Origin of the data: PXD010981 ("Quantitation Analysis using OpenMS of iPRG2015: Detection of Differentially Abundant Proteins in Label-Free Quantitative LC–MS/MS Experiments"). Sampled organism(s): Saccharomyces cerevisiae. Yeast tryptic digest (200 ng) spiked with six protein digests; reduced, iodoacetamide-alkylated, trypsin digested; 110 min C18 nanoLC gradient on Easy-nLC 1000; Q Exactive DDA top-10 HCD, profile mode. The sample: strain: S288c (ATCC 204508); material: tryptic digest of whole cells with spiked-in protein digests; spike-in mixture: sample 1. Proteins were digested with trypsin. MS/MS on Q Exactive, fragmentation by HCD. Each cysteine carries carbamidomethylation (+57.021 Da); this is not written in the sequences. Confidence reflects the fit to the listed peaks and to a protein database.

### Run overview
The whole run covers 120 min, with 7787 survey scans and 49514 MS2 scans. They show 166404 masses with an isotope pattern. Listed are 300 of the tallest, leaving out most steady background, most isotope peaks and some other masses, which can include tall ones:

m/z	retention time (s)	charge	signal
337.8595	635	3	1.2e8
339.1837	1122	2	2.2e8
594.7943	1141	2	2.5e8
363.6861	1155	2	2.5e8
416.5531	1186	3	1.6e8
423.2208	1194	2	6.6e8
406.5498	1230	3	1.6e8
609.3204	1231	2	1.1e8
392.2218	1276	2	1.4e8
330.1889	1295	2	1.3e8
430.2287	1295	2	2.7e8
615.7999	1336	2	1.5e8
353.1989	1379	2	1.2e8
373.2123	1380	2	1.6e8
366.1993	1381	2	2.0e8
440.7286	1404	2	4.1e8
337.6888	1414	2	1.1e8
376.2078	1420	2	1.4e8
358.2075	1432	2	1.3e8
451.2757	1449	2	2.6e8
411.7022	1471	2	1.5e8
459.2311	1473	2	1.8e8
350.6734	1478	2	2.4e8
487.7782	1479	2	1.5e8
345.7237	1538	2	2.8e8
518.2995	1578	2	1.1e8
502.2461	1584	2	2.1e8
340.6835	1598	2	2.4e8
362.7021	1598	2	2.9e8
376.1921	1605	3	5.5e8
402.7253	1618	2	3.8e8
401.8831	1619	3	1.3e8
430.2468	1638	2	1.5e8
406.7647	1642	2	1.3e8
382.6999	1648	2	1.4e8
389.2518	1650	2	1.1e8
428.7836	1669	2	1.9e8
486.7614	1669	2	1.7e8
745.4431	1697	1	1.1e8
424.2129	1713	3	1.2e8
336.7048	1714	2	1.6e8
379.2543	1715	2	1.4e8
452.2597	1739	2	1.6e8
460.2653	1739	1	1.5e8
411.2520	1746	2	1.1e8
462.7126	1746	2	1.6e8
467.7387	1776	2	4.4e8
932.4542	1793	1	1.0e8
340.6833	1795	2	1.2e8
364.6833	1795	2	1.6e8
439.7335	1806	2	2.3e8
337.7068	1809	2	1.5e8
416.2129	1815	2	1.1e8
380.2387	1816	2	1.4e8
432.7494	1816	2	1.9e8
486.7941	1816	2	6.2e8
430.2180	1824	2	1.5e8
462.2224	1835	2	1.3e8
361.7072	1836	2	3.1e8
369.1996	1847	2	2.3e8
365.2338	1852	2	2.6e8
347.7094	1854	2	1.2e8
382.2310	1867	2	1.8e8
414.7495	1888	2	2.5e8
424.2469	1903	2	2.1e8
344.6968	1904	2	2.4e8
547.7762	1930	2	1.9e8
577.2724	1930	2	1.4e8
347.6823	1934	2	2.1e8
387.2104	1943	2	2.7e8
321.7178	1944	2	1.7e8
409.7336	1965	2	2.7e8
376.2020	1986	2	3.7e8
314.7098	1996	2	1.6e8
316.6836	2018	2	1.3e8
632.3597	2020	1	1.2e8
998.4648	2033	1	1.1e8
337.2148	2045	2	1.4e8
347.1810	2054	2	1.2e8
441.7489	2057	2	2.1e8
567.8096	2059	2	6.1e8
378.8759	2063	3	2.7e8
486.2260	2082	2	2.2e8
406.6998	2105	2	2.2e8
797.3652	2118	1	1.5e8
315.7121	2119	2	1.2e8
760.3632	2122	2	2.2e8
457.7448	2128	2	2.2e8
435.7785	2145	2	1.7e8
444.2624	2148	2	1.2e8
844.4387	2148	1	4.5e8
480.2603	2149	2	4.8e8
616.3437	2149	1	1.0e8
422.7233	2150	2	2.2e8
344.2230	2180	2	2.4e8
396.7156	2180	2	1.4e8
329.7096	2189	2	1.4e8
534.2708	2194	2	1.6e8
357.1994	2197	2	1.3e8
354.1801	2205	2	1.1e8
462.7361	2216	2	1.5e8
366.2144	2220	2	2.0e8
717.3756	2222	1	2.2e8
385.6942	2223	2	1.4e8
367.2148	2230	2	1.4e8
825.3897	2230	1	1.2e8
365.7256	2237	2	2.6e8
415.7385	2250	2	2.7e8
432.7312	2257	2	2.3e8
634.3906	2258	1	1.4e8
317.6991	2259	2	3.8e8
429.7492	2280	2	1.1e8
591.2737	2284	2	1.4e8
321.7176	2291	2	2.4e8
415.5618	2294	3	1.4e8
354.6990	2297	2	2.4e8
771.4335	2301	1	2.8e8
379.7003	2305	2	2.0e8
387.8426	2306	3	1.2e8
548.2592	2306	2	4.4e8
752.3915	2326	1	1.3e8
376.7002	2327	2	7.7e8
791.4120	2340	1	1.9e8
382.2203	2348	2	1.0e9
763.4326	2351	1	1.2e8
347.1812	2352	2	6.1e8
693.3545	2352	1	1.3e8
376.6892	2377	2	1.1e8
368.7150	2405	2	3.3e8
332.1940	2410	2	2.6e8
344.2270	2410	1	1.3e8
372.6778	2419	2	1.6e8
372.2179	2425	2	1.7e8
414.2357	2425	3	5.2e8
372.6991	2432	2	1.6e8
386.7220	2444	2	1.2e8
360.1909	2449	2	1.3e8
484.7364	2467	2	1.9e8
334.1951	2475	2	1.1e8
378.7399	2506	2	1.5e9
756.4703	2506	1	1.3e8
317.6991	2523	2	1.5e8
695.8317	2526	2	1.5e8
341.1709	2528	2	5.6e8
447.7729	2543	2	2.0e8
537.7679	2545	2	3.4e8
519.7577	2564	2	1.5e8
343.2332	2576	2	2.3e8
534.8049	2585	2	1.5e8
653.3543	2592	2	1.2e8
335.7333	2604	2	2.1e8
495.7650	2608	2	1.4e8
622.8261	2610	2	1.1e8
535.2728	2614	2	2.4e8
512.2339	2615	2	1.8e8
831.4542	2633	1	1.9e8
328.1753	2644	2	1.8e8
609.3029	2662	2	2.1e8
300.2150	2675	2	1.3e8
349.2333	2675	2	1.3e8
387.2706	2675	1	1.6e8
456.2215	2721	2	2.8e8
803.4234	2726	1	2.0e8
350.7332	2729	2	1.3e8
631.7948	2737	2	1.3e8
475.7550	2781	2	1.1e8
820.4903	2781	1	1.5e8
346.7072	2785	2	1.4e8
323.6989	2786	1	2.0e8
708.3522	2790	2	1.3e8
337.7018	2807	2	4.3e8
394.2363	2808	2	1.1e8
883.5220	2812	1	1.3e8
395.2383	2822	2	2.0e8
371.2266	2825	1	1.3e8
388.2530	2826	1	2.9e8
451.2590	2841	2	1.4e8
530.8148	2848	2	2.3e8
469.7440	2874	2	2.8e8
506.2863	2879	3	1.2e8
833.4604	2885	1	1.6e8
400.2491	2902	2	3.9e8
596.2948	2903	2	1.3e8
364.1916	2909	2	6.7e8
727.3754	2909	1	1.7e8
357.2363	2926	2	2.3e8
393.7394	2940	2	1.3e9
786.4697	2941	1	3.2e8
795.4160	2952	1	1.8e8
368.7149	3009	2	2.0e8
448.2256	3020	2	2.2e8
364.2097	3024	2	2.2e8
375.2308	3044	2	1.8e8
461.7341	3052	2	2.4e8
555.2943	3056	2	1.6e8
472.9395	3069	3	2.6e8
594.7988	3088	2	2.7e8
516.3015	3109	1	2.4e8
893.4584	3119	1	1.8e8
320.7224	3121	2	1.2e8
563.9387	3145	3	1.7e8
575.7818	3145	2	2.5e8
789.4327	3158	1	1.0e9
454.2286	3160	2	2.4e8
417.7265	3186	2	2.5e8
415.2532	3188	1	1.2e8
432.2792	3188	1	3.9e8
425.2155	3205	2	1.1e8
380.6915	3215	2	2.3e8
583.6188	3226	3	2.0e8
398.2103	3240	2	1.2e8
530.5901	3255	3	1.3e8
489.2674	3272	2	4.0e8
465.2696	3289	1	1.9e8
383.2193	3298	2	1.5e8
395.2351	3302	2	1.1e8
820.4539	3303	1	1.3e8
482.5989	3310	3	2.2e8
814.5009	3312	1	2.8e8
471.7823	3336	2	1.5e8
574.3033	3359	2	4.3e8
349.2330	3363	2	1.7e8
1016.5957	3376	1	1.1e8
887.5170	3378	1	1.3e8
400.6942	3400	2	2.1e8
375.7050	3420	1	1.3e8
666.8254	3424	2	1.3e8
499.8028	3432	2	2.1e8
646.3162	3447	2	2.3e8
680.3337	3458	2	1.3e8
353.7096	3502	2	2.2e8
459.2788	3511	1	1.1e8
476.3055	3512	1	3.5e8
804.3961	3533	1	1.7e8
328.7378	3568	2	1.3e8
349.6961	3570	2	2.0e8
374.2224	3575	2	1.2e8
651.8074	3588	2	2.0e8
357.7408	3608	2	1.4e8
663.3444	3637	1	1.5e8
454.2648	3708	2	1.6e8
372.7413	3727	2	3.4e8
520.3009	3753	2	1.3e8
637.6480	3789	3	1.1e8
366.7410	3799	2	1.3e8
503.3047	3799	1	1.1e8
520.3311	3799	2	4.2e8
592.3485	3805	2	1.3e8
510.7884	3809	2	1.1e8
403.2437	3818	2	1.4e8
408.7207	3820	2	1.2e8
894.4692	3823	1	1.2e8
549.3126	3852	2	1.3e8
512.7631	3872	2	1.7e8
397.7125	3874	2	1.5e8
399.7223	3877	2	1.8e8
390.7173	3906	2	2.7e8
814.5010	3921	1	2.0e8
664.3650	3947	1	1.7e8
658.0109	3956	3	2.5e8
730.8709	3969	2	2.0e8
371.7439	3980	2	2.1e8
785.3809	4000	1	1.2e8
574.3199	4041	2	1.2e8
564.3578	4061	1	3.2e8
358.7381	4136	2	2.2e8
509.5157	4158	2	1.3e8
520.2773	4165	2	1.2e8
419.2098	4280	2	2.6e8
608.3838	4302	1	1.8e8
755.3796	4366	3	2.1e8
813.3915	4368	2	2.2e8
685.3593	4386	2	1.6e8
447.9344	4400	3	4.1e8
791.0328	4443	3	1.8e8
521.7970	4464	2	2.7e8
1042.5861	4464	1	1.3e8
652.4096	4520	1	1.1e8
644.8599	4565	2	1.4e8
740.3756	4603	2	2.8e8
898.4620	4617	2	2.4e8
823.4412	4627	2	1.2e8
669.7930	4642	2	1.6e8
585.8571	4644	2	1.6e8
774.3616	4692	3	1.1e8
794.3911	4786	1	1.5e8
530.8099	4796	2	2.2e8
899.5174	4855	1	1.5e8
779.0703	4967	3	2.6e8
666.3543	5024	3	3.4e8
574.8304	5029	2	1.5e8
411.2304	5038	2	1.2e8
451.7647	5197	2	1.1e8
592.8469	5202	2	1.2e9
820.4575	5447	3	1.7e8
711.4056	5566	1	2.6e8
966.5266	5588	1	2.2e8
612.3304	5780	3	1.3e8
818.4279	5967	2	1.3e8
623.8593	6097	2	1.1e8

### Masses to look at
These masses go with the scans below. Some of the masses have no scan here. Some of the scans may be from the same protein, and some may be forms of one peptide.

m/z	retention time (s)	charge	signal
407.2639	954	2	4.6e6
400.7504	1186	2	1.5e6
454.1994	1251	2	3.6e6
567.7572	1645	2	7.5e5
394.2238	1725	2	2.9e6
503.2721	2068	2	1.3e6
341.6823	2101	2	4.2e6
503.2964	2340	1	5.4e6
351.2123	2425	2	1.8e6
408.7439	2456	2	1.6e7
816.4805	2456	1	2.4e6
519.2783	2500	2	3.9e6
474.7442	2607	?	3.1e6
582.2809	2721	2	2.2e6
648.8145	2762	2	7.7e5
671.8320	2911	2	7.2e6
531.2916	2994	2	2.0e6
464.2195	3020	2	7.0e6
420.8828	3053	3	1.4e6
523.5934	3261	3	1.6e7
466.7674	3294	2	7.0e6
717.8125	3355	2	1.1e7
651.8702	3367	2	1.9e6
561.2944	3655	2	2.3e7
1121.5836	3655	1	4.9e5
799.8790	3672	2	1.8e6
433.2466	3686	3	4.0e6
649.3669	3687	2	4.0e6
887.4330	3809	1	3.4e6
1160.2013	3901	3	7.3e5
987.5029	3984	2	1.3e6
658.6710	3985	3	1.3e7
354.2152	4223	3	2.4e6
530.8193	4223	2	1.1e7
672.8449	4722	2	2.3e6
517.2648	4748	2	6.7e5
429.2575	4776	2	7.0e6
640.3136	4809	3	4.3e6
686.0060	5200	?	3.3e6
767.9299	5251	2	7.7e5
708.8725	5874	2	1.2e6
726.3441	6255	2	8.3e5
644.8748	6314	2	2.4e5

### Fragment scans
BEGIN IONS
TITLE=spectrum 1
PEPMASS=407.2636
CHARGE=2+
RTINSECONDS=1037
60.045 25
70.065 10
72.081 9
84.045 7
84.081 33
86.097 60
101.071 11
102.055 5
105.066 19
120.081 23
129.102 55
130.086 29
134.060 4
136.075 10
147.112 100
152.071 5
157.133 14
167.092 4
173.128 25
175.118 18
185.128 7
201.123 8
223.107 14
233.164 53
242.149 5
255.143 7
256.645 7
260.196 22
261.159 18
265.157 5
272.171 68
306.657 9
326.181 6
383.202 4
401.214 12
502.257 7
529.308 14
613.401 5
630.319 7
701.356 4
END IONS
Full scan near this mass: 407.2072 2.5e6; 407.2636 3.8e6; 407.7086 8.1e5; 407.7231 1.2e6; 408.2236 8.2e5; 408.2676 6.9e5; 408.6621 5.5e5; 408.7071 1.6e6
Possible identities:
1. TVIQKPK - medium, 80%
Source protein: Multisubstrate pseudouridine synthase 7 (PUS7, Q08647), if the peptide is right
What each peak is: Imm-P = 70.065; Imm-V = 72.081; Imm-Q-NH3 = 84.045; Imm-K-NH3 = 84.081; Imm-L/I = 86.097; Imm-Q = 101.071; y1-H2O = 129.102; y1-NH3 = 130.086; y1 = 147.112; a2 = 173.128; b2 = 201.123; y4-NH3++ = 242.149; y5 = 613.401

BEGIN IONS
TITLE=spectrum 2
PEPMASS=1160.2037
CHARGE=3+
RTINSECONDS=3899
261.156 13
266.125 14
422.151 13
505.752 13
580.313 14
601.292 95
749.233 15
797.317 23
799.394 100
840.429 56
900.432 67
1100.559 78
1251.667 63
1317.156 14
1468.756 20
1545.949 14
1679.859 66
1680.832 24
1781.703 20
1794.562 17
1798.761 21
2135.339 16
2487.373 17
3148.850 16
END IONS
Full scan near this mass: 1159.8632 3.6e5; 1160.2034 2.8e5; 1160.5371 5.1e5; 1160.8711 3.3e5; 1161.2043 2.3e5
Possible identities:
1. HQMDLGDSSANGNANGASAPNGPTISLTPTPNENK selected as M+1 - medium, 80%
2. HQMDLGDSSANGNAN[Deamidated]GASAPNGPTISLTPTPNENK - very low, 5%
Deamidation and a 13C precursor both add about 1 Da.
Source protein: GTP-binding protein YPT31/YPT8 (YPT31, P38555)
What each peak is, taking the likeliest candidate: y2 = 261.156; b2 = 266.125; y5 = 601.292; b7 = 797.317; y7 = 799.394; y16++ = 840.429; y8 = 900.432; y10 = 1100.559; y14 = 1468.756; y16 = 1679.859; b19-NH3 = 1781.703; b19 = 1798.761

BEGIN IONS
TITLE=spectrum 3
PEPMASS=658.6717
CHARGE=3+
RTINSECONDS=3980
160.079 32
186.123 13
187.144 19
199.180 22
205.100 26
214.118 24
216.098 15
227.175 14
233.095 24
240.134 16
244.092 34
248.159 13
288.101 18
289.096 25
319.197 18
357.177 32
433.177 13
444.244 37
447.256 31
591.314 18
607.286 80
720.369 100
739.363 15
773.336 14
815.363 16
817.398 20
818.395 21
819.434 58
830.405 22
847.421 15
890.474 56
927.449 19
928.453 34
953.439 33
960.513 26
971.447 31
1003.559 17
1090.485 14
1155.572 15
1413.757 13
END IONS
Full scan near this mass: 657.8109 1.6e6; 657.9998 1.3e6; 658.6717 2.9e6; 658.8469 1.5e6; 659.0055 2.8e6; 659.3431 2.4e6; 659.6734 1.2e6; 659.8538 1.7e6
Possible identities:
1. MTAEKPDPTLAVICGAATK - high, 99%
Source protein: Acetyl-CoA carboxylase (ACC1, Q00955)
What each peak is: a2 = 205.100; b2 = 233.095; y2 = 248.159; int. CGA = 289.096; y3 = 319.197; b4 = 433.177; y5 = 447.256; y6 = 607.286; y7 = 720.369; y8 = 819.434; y9 = 890.474; b9-H2O = 953.439; b9 = 971.447; y10 = 1003.559; b11 = 1155.572
Another precursor seems to contribute: NELLQQFPEAK (2+, m/z 658.85): b2 = 244.092; b3 = 357.177; y4 = 444.244; y5 = 591.314; y8 = 960.513

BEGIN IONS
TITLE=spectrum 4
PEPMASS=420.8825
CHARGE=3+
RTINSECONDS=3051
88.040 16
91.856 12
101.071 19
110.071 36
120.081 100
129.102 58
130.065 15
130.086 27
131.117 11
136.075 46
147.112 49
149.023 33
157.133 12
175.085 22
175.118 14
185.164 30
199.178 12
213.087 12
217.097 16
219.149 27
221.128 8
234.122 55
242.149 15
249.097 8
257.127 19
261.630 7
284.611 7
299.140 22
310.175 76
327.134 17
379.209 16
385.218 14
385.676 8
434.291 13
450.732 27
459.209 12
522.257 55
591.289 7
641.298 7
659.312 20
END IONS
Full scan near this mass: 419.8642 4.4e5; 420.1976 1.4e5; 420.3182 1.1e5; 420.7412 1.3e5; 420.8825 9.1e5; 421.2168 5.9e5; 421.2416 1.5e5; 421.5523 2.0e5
Possible identities:
1. NFVLQHPDYK - high, 99%
Source protein: Glutamate--cysteine ligase (GSH1, P32477)
What each peak is: Imm-D = 88.040; Imm-Q = 101.071; Imm-H = 110.071; Imm-F = 120.081; y1-H2O = 129.102; y1-NH3 = 130.086; Imm-Y = 136.075; y1 = 147.112; int. PD = 213.087; a2 = 234.122; int. LQ = 242.149; y4++ = 261.630; y2 = 310.175; int. LQH = 379.209; y6-NH3++ = 385.676; y7++ = 450.732; y4 = 522.257; y5-H2O = 641.298; y5 = 659.312

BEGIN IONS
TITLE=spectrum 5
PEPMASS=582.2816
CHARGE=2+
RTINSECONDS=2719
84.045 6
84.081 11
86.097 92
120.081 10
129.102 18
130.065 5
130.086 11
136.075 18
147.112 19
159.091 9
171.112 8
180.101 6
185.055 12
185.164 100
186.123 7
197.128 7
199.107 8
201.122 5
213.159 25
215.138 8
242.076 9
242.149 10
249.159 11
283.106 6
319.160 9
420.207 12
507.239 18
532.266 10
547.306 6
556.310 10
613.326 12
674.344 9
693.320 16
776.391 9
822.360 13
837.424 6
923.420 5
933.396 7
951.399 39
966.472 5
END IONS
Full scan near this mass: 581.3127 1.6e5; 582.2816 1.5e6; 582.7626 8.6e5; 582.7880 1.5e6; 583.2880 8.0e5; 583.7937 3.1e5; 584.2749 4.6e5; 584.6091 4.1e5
Possible identities:
1. VIEEWSTGDK - high, 99%
Source protein: Vacuolar import and degradation protein 27 (VID27, P40157)
What each peak is: Imm-E-H2O = 84.045; Imm-K-NH3 = 84.081; Imm-L/I = 86.097; y1-H2O = 129.102; y1-NH3 = 130.086; y1 = 147.112; Imm-W = 159.091; a2 = 185.164; b2 = 213.159; y3 = 319.160; y4 = 420.207; y5 = 507.239; y6 = 693.320; y7 = 822.360; y8-H2O = 933.396; y8 = 951.399

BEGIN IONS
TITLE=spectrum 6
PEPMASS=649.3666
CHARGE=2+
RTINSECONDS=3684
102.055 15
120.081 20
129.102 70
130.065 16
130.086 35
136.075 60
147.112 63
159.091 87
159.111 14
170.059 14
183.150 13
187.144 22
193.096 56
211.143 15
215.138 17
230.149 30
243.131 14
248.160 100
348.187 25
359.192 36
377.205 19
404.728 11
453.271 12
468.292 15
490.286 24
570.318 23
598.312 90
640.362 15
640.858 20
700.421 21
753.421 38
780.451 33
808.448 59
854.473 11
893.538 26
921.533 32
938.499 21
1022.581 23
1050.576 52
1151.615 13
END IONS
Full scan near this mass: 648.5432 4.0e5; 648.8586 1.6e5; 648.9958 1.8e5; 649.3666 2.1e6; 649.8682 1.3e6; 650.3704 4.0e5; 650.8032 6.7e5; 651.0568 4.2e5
Possible identities:
1. RNMPVPILETK - high, 99%
Source protein: Acetyl-CoA carboxylase (ACC1, Q00955)
What each peak is: Imm-E = 102.055; y1-H2O = 129.102; y1-NH3 = 130.086; y1 = 147.112; int. PI-CO = 183.150; int. PI = 211.143; int. LE-CO = 215.138; y2-H2O = 230.149; int. LE = 243.131; y2 = 248.160; b6++ = 348.187; y3-H2O = 359.192; y3 = 377.205; b7++ = 404.728; int. PILE = 453.271; y4 = 490.286; a5 = 570.318; b5 = 598.312; precursor-H2O++ = 640.362; precursor-NH3++ = 640.858; y6 = 700.421; a7 = 780.451; b7 = 808.448; a8 = 893.538; b8 = 921.533; a9 = 1022.581; b9 = 1050.576; b10 = 1151.615

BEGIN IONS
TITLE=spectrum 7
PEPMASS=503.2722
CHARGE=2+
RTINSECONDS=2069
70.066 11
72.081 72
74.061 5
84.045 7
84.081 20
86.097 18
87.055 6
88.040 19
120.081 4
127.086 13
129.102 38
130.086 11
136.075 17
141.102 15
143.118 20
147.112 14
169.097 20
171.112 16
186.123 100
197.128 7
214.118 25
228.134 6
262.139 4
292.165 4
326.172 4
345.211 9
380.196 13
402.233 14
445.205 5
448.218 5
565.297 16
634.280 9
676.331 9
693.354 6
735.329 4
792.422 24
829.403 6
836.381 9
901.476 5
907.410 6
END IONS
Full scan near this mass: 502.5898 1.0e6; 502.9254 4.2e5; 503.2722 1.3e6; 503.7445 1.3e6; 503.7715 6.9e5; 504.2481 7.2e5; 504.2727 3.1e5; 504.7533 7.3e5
Possible identities:
1. NVVQYGPTK - high, 99%
Source protein: Vacuolar import and degradation protein 27 (VID27, P40157)
What each peak is: Imm-P = 70.066; Imm-V = 72.081; Imm-T = 74.061; Imm-Q-NH3 = 84.045; Imm-K-NH3 = 84.081; a1 = 87.055; y1-H2O = 129.102; y1-NH3 = 130.086; Imm-Y = 136.075; y1 = 147.112; a2 = 186.123; b2 = 214.118; int. VQ = 228.134; y3 = 345.211; y4 = 402.233; int. VQYG = 448.218; y5 = 565.297; y6-NH3 = 676.331; y6 = 693.354; y7 = 792.422

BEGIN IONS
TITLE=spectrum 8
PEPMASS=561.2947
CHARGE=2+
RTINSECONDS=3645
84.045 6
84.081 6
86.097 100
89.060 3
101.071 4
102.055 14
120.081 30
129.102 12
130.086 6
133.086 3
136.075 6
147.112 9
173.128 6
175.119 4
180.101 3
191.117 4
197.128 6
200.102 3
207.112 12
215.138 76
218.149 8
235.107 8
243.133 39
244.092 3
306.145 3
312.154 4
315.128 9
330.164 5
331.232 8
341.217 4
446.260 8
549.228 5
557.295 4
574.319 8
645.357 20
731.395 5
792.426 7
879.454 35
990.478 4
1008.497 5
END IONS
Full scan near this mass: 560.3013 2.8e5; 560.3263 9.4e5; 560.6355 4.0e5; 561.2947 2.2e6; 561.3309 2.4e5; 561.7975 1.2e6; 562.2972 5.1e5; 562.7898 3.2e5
Possible identities:
1. LESFAQDLAK - high, 99%
Source protein: Acetyl-CoA carboxylase (ACC1, Q00955)
What each peak is: Imm-E-H2O = 84.045; Imm-K-NH3 = 84.081; Imm-L/I = 86.097; Imm-Q = 101.071; Imm-E = 102.055; Imm-F = 120.081; y1-H2O = 129.102; y1-NH3 = 130.086; y1 = 147.112; int. AQ = 200.102; int. SF-CO = 207.112; a2 = 215.138; y2 = 218.149; int. SF = 235.107; b2 = 243.133; int. QD = 244.092; int. SFA = 306.145; b3-H2O = 312.154; int. AQD = 315.128; b3 = 330.164; y3 = 331.232; y4 = 446.260; y5-NH3 = 557.295; y5 = 574.319; y6 = 645.357; y7 = 792.426; y8 = 879.454; y9-H2O = 990.478; y9 = 1008.497

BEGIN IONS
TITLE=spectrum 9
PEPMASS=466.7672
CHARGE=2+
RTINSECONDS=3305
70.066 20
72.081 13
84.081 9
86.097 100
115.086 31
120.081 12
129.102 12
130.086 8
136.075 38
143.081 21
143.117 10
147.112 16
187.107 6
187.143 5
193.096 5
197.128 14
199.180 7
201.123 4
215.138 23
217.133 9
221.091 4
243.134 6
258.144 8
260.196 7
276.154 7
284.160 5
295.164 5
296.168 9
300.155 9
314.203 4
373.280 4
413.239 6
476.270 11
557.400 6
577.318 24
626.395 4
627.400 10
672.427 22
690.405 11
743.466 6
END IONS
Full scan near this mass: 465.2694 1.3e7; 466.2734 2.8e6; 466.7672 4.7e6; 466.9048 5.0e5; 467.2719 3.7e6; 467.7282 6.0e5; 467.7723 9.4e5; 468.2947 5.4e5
Possible identities:
1. ELITSLEK - fairly high, 95%
Source protein: Glycine dehydrogenase (decarboxylating), mitochondrial (GCV2, P49095)
What each peak is: Imm-K-NH3 = 84.081; Imm-L/I = 86.097; y1-H2O = 129.102; y1-NH3 = 130.086; y1 = 147.112; int. SL = 201.123; a2 = 215.138; b2 = 243.134; y2-H2O = 258.144; y2 = 276.154; y4 = 476.270; y5 = 577.318; y6 = 690.405

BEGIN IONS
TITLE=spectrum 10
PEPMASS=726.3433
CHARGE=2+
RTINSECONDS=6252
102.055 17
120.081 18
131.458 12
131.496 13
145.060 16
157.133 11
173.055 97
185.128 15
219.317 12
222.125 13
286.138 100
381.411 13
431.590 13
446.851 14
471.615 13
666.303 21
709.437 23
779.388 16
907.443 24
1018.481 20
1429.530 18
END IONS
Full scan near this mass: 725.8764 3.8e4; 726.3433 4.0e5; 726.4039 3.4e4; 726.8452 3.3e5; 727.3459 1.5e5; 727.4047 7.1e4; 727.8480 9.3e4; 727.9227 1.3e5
Possible identities: unknown

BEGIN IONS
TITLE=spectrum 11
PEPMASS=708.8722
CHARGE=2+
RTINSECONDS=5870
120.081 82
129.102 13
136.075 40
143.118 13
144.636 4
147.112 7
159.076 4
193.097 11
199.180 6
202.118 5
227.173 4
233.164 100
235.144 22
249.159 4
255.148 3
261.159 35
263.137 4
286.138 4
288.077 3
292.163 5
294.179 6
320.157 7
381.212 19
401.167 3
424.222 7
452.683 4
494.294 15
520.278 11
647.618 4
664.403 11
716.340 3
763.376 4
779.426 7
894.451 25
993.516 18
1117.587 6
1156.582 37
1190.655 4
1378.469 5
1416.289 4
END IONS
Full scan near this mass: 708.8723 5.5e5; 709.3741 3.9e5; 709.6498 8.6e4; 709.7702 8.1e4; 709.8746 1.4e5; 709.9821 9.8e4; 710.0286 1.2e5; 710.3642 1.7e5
Possible identities:
1. FIYVDDGILSFK - high, 99%
Source protein: Pyruvate kinase 2 (PYK2, P52489)
What each peak is: Imm-F = 120.081; y1-H2O = 129.102; Imm-Y = 136.075; y1 = 147.112; int. IL-CO = 199.180; int. IL = 227.173; a2 = 233.164; int. YV-CO = 235.144; b2 = 261.159; int. YV = 263.137; int. DGI = 286.138; y2 = 294.179; y3 = 381.212; int. DDGI = 401.167; b3 = 424.222; y4 = 494.294; y6 = 664.403; y7 = 779.426; y8 = 894.451; y9 = 993.516; y10 = 1156.582

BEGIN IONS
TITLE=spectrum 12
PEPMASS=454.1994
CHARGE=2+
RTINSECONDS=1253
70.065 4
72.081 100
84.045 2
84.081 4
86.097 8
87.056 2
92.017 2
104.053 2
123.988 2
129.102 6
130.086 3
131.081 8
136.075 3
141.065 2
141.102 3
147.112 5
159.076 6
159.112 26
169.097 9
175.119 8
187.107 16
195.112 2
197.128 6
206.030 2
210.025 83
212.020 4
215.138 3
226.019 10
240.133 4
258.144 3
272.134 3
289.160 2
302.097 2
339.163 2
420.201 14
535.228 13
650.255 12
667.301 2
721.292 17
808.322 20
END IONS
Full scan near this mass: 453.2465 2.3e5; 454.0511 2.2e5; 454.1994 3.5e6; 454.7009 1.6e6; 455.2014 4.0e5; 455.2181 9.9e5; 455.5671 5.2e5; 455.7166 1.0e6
Possible identities:
1. VSADDMNR - high, 99%
Source protein: T-complex protein 1 subunit eta (CCT7, P42943)
What each peak is: Imm-V = 72.081; Imm-N = 87.056; Imm-M = 104.053; int. SA-CO = 131.081; int. SA-H2O = 141.065; int. SA = 159.076; a2 = 159.112; b2-H2O = 169.097; y1 = 175.119; b2 = 187.107; b3-H2O = 240.133; b3 = 258.144; y2-NH3 = 272.134; y2 = 289.160; int. ADD = 302.097; y3 = 420.201; y4 = 535.228; y5 = 650.255; y6 = 721.292; y7 = 808.322

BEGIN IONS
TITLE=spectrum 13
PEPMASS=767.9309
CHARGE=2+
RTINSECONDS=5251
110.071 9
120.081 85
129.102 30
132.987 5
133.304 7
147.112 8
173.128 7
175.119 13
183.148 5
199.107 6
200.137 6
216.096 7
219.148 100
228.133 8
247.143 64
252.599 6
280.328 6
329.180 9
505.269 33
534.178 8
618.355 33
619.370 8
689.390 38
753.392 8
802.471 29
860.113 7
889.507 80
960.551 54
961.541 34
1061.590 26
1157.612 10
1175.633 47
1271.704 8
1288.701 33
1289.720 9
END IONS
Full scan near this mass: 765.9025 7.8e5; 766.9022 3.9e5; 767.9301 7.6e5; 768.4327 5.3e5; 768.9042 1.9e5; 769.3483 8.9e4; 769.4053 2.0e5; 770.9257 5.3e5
Possible identities:
1. FVLNTASLAIATTGR - high, 99%
Source protein: DNA replication licensing factor MCM3 (MCM3, P24279)
What each peak is: Imm-F = 120.081; y1 = 175.119; int. LN-CO = 200.137; int. NT = 216.096; a2 = 219.148; int. LN = 228.133; b2 = 247.143; int. LNT = 329.180; y5 = 505.269; y6 = 618.355; y7 = 689.390; y8 = 802.471; y9 = 889.507; y10 = 960.551; y11 = 1061.590; y12-H2O = 1157.612; y12 = 1175.633; y13-NH3 = 1271.704; y13 = 1288.701

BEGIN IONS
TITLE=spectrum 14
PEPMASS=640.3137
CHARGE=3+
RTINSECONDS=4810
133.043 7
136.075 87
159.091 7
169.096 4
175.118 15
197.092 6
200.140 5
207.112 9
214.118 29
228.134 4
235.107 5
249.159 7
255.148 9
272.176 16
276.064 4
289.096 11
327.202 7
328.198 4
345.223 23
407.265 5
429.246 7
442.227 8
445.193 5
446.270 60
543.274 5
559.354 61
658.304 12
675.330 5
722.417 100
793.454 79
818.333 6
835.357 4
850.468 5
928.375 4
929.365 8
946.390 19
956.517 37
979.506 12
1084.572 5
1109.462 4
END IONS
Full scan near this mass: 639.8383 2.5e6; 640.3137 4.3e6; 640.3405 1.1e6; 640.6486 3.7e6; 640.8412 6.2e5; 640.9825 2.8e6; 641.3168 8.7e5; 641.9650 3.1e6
Possible identities: unidentified

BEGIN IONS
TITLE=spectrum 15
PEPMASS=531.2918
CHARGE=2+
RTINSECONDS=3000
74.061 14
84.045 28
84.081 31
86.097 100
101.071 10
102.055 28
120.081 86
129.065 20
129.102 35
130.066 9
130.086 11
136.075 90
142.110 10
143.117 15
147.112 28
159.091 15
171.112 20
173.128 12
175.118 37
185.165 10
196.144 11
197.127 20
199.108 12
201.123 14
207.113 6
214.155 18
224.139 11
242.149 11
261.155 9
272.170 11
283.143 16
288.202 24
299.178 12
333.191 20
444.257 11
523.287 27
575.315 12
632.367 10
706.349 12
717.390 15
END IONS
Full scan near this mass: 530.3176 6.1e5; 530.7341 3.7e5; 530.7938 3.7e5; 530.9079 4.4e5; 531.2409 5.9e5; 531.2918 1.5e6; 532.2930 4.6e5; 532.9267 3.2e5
Possible identities: unidentified

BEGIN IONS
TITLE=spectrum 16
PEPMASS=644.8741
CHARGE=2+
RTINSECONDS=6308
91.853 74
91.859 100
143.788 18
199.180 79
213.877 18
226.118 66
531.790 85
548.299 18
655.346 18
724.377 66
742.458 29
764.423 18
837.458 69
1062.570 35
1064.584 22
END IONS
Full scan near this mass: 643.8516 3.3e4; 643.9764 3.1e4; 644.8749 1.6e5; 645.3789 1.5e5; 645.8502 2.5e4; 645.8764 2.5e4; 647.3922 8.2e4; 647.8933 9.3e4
Possible identities:
1. IIPQLASLMFR - fairly high, 90%
Source protein: Target of rapamycin complex 2 subunit TSC11 (TSC11, P40061)
What each peak is: a2 = 199.180; int. PQ = 226.118; y9++ = 531.790; y4-H2O = 548.299; y6 = 724.377; y7 = 837.458; y9 = 1062.570

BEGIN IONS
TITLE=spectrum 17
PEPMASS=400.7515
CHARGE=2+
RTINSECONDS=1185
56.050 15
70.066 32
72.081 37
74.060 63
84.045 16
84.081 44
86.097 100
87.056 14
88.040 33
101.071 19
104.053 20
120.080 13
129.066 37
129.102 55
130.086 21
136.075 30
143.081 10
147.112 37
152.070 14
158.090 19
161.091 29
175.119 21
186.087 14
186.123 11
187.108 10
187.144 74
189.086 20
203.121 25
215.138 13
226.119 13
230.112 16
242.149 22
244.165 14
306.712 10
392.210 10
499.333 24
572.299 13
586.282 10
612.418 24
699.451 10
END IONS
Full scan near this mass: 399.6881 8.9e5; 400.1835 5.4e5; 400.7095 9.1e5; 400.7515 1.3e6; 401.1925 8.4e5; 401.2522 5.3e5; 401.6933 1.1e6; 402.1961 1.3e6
Possible identities:
1. TSLVRPK - high, 98%
Source protein: DNA replication licensing factor MCM3 (MCM3, P24279)
What each peak is: Imm-P = 70.066; Imm-V = 72.081; a1 = 74.060; Imm-K-NH3 = 84.081; Imm-L/I = 86.097; y1-H2O = 129.102; y1-NH3 = 130.086; y1 = 147.112; a2 = 161.091; b2 = 189.086; y2 = 244.165; y5++ = 306.712; y4 = 499.333; y5 = 612.418; y6 = 699.451

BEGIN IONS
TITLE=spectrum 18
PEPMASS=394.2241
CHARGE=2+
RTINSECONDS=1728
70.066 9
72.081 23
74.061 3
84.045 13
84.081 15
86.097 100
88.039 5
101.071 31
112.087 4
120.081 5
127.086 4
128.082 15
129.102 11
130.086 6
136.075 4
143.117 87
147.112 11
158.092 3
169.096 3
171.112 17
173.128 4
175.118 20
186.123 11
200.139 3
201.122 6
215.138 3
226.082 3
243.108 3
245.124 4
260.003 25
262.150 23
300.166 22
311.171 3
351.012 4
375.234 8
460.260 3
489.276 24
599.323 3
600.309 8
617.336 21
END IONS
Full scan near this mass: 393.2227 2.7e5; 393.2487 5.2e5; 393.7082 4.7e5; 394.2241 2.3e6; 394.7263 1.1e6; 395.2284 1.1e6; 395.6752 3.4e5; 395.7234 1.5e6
Possible identities:
1. GLQNISR - high, 99%
Source protein: Glycine dehydrogenase (decarboxylating), mitochondrial (GCV2, P49095)
What each peak is: Imm-Q-NH3 = 84.045; Imm-L/I = 86.097; Imm-Q = 101.071; Imm-R-NH3 = 112.087; a2 = 143.117; y1-NH3 = 158.092; b2 = 171.112; int. IS-CO = 173.128; y1 = 175.118; int. IS = 201.122; int. QN = 243.108; y2-NH3 = 245.124; y2 = 262.150; y5-H2O++ = 300.166; y3 = 375.234; y4 = 489.276; y5-H2O = 599.323; y5-NH3 = 600.309; y5 = 617.336

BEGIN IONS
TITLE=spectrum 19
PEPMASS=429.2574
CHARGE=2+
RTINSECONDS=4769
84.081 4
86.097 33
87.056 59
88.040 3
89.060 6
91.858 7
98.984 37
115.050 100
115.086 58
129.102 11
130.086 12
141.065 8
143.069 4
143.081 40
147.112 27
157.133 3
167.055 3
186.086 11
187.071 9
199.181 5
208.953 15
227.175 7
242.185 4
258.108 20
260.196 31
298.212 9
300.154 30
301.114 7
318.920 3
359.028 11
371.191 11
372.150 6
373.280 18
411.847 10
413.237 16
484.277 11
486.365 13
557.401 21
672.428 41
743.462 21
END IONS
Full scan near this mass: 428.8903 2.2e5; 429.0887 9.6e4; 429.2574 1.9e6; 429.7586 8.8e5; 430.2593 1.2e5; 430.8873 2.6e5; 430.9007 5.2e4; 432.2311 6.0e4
Possible identities:
1. NLQELLK - low, 45%
2. NIQELLK - low, 45%
I/L variants: identical fragment masses.
Source protein: Protein SOK1 (SOK1, P40317) (or a close relative)
What each peak is, taking the likeliest candidate: Imm-K-NH3 = 84.081; Imm-L/I = 86.097; a1 = 87.056; y1-H2O = 129.102; y1-NH3 = 130.086; y1 = 147.112; y2-H2O = 242.185; y2 = 260.196; int. LQE = 371.191; y3 = 373.280; int. LQEL = 484.277; y6 = 743.462

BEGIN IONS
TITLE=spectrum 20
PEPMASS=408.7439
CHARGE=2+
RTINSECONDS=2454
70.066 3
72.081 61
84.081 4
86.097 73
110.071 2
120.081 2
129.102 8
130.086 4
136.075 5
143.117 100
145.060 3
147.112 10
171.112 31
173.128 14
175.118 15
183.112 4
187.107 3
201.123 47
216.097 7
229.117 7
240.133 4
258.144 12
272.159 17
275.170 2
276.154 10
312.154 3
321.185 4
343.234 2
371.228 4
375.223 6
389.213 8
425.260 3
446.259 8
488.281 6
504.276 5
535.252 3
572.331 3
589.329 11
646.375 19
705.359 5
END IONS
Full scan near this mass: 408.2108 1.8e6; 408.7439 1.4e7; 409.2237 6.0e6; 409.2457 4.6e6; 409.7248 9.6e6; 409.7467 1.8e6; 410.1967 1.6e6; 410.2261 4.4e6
Possible identities:
1. AVSLAVEK - fairly high, 90%
What each peak is: Imm-V = 72.081; Imm-K-NH3 = 84.081; Imm-L/I = 86.097; y1-H2O = 129.102; y1-NH3 = 130.086; a2 = 143.117; y1 = 147.112; b2 = 171.112; int. SL-CO = 173.128; int. SL-H2O = 183.112; int. VS = 187.107; int. SL = 201.123; int. VE = 229.117; b3-H2O = 240.133; b3 = 258.144; int. SLA = 272.159; y2 = 276.154; a4 = 343.234; b4 = 371.228; y3 = 375.223; y4 = 446.259; y6 = 646.375

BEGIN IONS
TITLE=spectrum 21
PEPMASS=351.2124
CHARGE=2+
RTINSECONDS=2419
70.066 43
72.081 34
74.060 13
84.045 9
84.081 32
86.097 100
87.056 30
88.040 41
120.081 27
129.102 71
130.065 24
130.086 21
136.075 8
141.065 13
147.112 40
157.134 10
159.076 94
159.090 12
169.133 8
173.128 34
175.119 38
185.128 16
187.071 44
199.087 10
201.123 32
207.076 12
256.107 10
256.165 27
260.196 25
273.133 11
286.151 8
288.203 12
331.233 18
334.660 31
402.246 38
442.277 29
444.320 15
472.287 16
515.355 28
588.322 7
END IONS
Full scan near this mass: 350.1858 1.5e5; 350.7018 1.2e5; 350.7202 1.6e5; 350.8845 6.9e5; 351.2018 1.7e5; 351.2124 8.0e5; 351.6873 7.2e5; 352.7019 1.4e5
Possible identities:
1. DAALALK - high, 99%
Source protein: Multisubstrate pseudouridine synthase 7 (PUS7, Q08647)
What each peak is: Imm-K-NH3 = 84.081; Imm-L/I = 86.097; a1 = 88.040; y1-H2O = 129.102; y1-NH3 = 130.086; y1 = 147.112; a2 = 159.076; b2 = 187.071; int. AAL = 256.165; y2 = 260.196; y3 = 331.233; y4 = 444.320; y5 = 515.355

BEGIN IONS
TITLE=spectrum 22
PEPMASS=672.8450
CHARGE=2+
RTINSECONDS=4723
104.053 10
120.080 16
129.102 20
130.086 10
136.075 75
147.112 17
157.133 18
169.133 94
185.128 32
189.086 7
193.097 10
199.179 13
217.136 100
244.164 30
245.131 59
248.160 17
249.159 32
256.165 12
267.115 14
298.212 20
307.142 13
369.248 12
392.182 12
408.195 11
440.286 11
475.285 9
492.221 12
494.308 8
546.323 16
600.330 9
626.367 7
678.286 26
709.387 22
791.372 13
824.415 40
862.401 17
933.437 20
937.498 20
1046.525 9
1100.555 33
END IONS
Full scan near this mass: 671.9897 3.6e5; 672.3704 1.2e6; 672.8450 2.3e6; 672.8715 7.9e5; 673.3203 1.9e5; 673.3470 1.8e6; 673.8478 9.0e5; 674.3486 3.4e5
Possible identities:
1. IMYIDYANLTK - high, 99%
Source protein: Pyruvate kinase 2 (PYK2, P52489)
What each peak is: Imm-M = 104.053; y1-H2O = 129.102; y1-NH3 = 130.086; Imm-Y = 136.075; y1 = 147.112; a2 = 217.136; b2 = 245.131; y2 = 248.160; int. YID = 392.182; b3 = 408.195; y4 = 475.285; y5 = 546.323; y6 = 709.387; y7 = 824.415; y8 = 937.498; y9 = 1100.555

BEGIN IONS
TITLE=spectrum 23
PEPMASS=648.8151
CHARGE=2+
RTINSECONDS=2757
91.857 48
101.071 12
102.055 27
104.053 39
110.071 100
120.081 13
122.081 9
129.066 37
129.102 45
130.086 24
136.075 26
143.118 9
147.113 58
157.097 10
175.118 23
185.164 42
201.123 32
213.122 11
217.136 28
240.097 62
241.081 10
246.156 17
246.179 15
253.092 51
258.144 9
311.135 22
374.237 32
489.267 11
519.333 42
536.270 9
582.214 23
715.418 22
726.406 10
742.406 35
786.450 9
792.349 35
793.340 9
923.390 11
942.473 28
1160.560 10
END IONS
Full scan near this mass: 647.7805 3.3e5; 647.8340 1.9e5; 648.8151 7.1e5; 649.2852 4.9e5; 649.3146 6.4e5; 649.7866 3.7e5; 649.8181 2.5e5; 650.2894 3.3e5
Possible identities:
1. HDEEAPLMQVK - high, 99%
Source protein: 25S rRNA (adenine(645)-N(1))-methyltransferase (RRP8, P38961)
What each peak is: Imm-Q = 101.071; Imm-E = 102.055; Imm-M = 104.053; Imm-H = 110.071; y1-H2O = 129.102; y1-NH3 = 130.086; y1 = 147.113; y2 = 246.179; b2 = 253.092; y3 = 374.237; b5 = 582.214; y6 = 715.418; y7 = 786.450; b7 = 792.349; b8 = 923.390

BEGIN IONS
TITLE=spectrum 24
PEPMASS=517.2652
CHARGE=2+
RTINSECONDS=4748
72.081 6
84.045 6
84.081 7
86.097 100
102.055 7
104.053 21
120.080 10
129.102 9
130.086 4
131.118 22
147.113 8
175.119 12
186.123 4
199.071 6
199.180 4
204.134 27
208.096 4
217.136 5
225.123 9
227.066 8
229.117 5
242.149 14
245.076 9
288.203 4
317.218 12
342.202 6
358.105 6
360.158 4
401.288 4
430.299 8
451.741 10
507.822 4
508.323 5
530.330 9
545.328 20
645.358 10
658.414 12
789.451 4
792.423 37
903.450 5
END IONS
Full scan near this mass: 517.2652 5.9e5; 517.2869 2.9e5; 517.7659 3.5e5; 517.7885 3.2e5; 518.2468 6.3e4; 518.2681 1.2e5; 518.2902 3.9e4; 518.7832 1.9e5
Possible identities:
1. EDMIDLLGK - high, 99%
Source protein: Mitochondrial inner membrane m-AAA protease component YTA12 (YTA12, P40341)
What each peak is: Imm-E-H2O = 84.045; Imm-K-NH3 = 84.081; Imm-L/I = 86.097; a1 = 102.055; Imm-M = 104.053; y1-H2O = 129.102; y1-NH3 = 130.086; y1 = 147.113; y2-H2O = 186.123; y2 = 204.134; b2-H2O = 227.066; int. ID = 229.117; b2 = 245.076; y3 = 317.218; int. IDL = 342.202; b3-H2O = 358.105; int. DMI = 360.158; y4 = 430.299; y5 = 545.328; y6 = 658.414; y7 = 789.451
Another precursor seems to contribute: LQFDEILR (2+, m/z 517.29): y1 = 175.119; b2 = 242.149; y2 = 288.203; y3 = 401.288; y4 = 530.330; y5 = 645.358; y6 = 792.423

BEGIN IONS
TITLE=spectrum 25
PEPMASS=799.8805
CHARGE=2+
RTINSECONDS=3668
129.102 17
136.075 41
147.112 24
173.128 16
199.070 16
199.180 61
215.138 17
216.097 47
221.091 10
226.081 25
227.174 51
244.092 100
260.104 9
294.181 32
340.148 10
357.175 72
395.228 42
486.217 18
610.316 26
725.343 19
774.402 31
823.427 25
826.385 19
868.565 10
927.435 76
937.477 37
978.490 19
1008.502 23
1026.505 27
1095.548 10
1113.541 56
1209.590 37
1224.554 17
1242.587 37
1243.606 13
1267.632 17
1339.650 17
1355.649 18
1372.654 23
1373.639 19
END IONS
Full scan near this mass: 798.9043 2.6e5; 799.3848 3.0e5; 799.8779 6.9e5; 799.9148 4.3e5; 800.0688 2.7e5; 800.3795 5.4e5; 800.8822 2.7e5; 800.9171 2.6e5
Possible identities:
1. NELESVTTDTNTFK - high, 99%
Source protein: Multisubstrate pseudouridine synthase 7 (PUS7, Q08647)
What each peak is: y1-H2O = 129.102; y1 = 147.112; a2 = 216.097; b2-H2O = 226.081; b2 = 244.092; y2 = 294.181; b3-NH3 = 340.148; b3 = 357.175; y3 = 395.228; b4 = 486.217; y5 = 610.316; y6 = 725.343; y7 = 826.385; y8 = 927.435; y9-H2O = 1008.502; y9 = 1026.505; y10 = 1113.541; y11-H2O = 1224.554; y11 = 1242.587; y12 = 1355.649

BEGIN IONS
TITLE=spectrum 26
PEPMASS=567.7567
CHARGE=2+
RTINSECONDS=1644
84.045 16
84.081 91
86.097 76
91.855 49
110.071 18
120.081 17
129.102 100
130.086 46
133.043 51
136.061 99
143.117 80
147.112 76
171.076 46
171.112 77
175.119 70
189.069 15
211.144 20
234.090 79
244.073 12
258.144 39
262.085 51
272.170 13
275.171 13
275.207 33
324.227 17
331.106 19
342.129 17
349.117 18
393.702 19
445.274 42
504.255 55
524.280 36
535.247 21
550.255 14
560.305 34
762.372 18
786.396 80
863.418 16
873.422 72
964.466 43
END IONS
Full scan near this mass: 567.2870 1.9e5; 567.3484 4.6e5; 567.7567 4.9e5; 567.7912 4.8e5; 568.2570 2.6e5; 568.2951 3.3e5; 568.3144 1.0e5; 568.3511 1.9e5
Possible identities:
1. CTSPEDGLQK - high, 99%
Source protein: Acetyl-CoA carboxylase (ACC1, Q00955)
What each peak is: Imm-E-H2O = 84.045; Imm-K-NH3 = 84.081; Imm-L/I = 86.097; y1-H2O = 129.102; y1-NH3 = 130.086; a1 = 133.043; int. GL-CO = 143.117; y1 = 147.112; int. GL = 171.112; a2 = 234.090; b2-H2O = 244.073; y2-NH3 = 258.144; b2 = 262.085; y2 = 275.171; b3-H2O = 331.106; int. PED = 342.129; b3 = 349.117; y7++ = 393.702; y4 = 445.274; y5 = 560.305; y7 = 786.396; y8 = 873.422

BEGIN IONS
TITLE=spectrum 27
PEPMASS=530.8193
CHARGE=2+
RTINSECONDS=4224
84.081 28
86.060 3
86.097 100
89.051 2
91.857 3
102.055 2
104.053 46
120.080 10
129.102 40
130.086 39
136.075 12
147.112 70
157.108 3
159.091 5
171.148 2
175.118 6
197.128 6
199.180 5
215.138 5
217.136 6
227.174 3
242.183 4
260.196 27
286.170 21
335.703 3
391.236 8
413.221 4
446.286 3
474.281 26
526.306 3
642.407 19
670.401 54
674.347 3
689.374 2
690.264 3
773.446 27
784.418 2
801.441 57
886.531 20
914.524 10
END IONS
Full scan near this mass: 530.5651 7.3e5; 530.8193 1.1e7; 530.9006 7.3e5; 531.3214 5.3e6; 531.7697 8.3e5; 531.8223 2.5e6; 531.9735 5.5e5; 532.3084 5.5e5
Possible identities:
1. RIGFPVMIK - high, 99%
Source protein: Acetyl-CoA carboxylase (ACC1, Q00955)
What each peak is: Imm-K-NH3 = 84.081; Imm-L/I = 86.097; Imm-M = 104.053; Imm-F = 120.080; y1-H2O = 129.102; y1-NH3 = 130.086; y1 = 147.112; int. PV = 197.128; y2-H2O = 242.183; y2 = 260.196; b5++ = 286.170; b6++ = 335.703; y3 = 391.236; a4 = 446.286; b4 = 474.281; a6 = 642.407; b6 = 670.401; a7 = 773.446; b7-NH3 = 784.418; b7 = 801.441; a8 = 886.531; b8 = 914.524

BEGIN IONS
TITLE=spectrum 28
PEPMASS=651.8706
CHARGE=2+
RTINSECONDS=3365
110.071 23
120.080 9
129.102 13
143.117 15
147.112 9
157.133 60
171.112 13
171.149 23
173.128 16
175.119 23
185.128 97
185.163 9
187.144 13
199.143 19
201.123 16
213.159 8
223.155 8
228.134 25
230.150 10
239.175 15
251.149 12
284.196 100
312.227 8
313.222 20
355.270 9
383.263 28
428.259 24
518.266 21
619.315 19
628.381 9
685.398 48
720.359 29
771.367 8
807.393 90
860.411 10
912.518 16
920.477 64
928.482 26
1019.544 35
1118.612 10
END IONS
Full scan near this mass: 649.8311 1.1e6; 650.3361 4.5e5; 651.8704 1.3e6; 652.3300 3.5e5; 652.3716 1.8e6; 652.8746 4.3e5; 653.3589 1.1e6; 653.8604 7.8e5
Possible identities:
1. AIVVLSTTGNTAR - high, 99%
Source protein: Pyruvate kinase 2 (PYK2, P52489)
What each peak is: a2 = 157.133; int. VV-CO = 171.149; int. LS-CO = 173.128; y1 = 175.119; b2 = 185.128; int. IV-CO = 185.163; int. VV = 199.143; int. LS = 201.123; int. IV = 213.159; b3 = 284.196; int. IVV = 312.227; a4 = 355.270; b4 = 383.263; y5 = 518.266; y6 = 619.315; y7 = 720.359; y8 = 807.393; y9 = 920.477; y10 = 1019.544; y11 = 1118.612

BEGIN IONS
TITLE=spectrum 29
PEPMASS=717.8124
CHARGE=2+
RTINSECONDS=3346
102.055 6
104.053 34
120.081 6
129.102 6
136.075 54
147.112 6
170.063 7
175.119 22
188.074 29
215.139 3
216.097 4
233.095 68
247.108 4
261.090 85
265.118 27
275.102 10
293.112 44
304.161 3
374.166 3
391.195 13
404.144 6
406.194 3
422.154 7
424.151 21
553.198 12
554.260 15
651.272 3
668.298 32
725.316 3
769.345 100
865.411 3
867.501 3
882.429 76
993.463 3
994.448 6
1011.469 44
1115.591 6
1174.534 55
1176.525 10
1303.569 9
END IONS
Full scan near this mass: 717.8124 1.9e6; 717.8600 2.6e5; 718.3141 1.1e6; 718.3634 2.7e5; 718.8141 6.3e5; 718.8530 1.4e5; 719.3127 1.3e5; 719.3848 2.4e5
Possible identities:
1. MEYEITNYSER - high, 99%
Source protein: Acetyl-CoA carboxylase (ACC1, Q00955)
What each peak is: Imm-E = 102.055; Imm-M = 104.053; Imm-Y = 136.075; y1 = 175.119; int. IT = 215.139; int. TN = 216.097; a2 = 233.095; b2 = 261.090; int. EY-CO = 265.118; int. EY-H2O = 275.102; int. EY = 293.112; y2 = 304.161; y3-NH3 = 374.166; y3 = 391.195; int. EYE-H2O = 404.144; int. YEI = 406.194; int. EYE = 422.154; b3 = 424.151; b4 = 553.198; y4 = 554.260; y5-NH3 = 651.272; y5 = 668.298; y6 = 769.345; y7-NH3 = 865.411; y7 = 882.429; y8-H2O = 993.463; y8-NH3 = 994.448; y8 = 1011.469; y9 = 1174.534; y10 = 1303.569

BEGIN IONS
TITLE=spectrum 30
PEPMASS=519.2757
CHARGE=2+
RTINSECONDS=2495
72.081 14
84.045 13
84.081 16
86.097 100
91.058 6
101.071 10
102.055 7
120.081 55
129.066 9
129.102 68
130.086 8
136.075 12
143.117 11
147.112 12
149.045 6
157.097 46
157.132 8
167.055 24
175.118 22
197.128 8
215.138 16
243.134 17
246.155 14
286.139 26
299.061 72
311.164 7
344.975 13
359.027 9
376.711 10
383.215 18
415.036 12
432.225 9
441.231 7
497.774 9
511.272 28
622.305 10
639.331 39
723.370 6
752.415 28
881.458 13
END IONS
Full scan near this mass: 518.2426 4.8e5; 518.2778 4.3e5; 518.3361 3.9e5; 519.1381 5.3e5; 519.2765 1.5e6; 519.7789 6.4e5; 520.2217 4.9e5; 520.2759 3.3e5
Possible identities:
1. [Carbamyl]-LEIQQHAR - fairly high, 90%
Source protein: Large ribosomal subunit protein eL43A (RPL43A, P0CX25)
What each peak is: Imm-E-H2O = 84.045; Imm-L/I = 86.097; Imm-Q = 101.071; Imm-E = 102.055; a1 = 129.102; b1 = 157.097; y1 = 175.118; int. EI-CO = 215.138; int. EI = 243.134; y2 = 246.155; b2 = 286.139; y6++ = 376.711; y3 = 383.215; b7++ = 432.225; y7++ = 441.231; y4 = 511.272; y5-NH3 = 622.305; y5 = 639.331; y6 = 752.415; y7 = 881.458

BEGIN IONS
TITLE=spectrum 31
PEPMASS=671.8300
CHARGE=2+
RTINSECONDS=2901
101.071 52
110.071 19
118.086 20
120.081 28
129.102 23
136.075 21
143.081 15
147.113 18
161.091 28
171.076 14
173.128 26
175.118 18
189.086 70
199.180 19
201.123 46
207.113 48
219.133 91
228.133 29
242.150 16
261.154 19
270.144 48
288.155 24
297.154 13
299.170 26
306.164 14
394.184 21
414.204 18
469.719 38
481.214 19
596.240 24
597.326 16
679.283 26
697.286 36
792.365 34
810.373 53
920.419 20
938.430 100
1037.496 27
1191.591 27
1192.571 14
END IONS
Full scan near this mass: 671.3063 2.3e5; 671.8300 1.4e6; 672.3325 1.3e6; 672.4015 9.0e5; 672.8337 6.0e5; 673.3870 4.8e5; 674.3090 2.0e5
Possible identities: unknown

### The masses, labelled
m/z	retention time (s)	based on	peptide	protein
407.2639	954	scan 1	TVIQKPK (uncertain)	PUS7, if the peptide is right
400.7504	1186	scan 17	TSLVRPK	MCM3
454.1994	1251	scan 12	VSADDMNR	CCT7
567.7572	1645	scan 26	CTSPEDGLQK	ACC1
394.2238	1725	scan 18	GLQNISR	GCV2
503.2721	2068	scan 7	NVVQYGPTK	VID27
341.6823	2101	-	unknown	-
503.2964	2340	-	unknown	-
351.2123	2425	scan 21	DAALALK	PUS7
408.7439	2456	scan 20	AVSLAVEK	-
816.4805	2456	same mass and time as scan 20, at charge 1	AVSLAVEK	-
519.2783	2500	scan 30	[Carbamyl]-LEIQQHAR	RPL43A
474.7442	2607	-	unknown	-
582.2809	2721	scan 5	VIEEWSTGDK	VID27
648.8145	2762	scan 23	HDEEAPLMQVK	RRP8
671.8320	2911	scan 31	unknown	-
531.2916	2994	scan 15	unknown	-
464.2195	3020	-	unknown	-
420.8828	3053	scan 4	NFVLQHPDYK	GSH1
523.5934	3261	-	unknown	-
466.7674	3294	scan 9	ELITSLEK	GCV2
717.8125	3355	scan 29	MEYEITNYSER	ACC1
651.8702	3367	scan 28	AIVVLSTTGNTAR	PYK2
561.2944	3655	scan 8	LESFAQDLAK	ACC1
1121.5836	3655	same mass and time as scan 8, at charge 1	LESFAQDLAK	ACC1
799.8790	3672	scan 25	NELESVTTDTNTFK	PUS7
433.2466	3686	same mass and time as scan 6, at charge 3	RNMPVPILETK	ACC1
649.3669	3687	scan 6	RNMPVPILETK	ACC1
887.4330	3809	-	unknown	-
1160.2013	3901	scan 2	HQMDLGDSSANGNANGASAPNGPTISLTPTPNENK selected as M+1 (uncertain)	YPT31
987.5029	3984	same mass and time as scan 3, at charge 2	MTAEKPDPTLAVICGAATK	ACC1
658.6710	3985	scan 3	MTAEKPDPTLAVICGAATK	ACC1
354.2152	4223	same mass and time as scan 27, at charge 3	RIGFPVMIK	ACC1
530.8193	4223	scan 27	RIGFPVMIK	ACC1
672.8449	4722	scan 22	IMYIDYANLTK	PYK2
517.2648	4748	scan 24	EDMIDLLGK	YTA12
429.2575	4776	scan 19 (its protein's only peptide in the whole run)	NLQELLK (I or L uncertain)	SOK1 (or a close relative) (rests on one peptide)
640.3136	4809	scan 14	unknown	-
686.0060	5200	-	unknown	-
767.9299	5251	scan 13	FVLNTASLAIATTGR	MCM3
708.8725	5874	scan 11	FIYVDDGILSFK	PYK2
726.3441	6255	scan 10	unknown	-
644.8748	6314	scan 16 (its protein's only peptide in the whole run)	IIPQLASLMFR	TSC11 (rests on one peptide)

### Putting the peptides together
- Scans 3, 6, 8, 26, 27 and 29: 6 peptides of Acetyl-CoA carboxylase (ACC1, Q00955). These scans cover residues 14-24, 232-241, 244-252, 570-588, 1814-1824 and 2191-2200 of its 2233 residues.
- Scans 5 and 7: 2 peptides of Vacuolar import and degradation protein 27 (VID27, P40157). These scans cover residues 504-522 of its 782 residues.
- Scans 9 and 18: 2 peptides of Glycine dehydrogenase (decarboxylating), mitochondrial (GCV2, P49095). These scans cover residues 421-427 and 612-619 of its 1034 residues.
- Scans 11, 22 and 28: 3 peptides of Pyruvate kinase 2 (PYK2, P52489). These scans cover residues 127-137, 144-155 and 399-411 of its 506 residues.
- Scans 13 and 17: 2 peptides of DNA replication licensing factor MCM3 (MCM3, P24279). These scans cover residues 189-195 and 421-435 of its 971 residues.
- Scans 21 and 25: 2 peptides of Multisubstrate pseudouridine synthase 7 (PUS7, Q08647). These scans cover residues 170-183 and 397-403 of its 676 residues. Scan 1 may belong here too.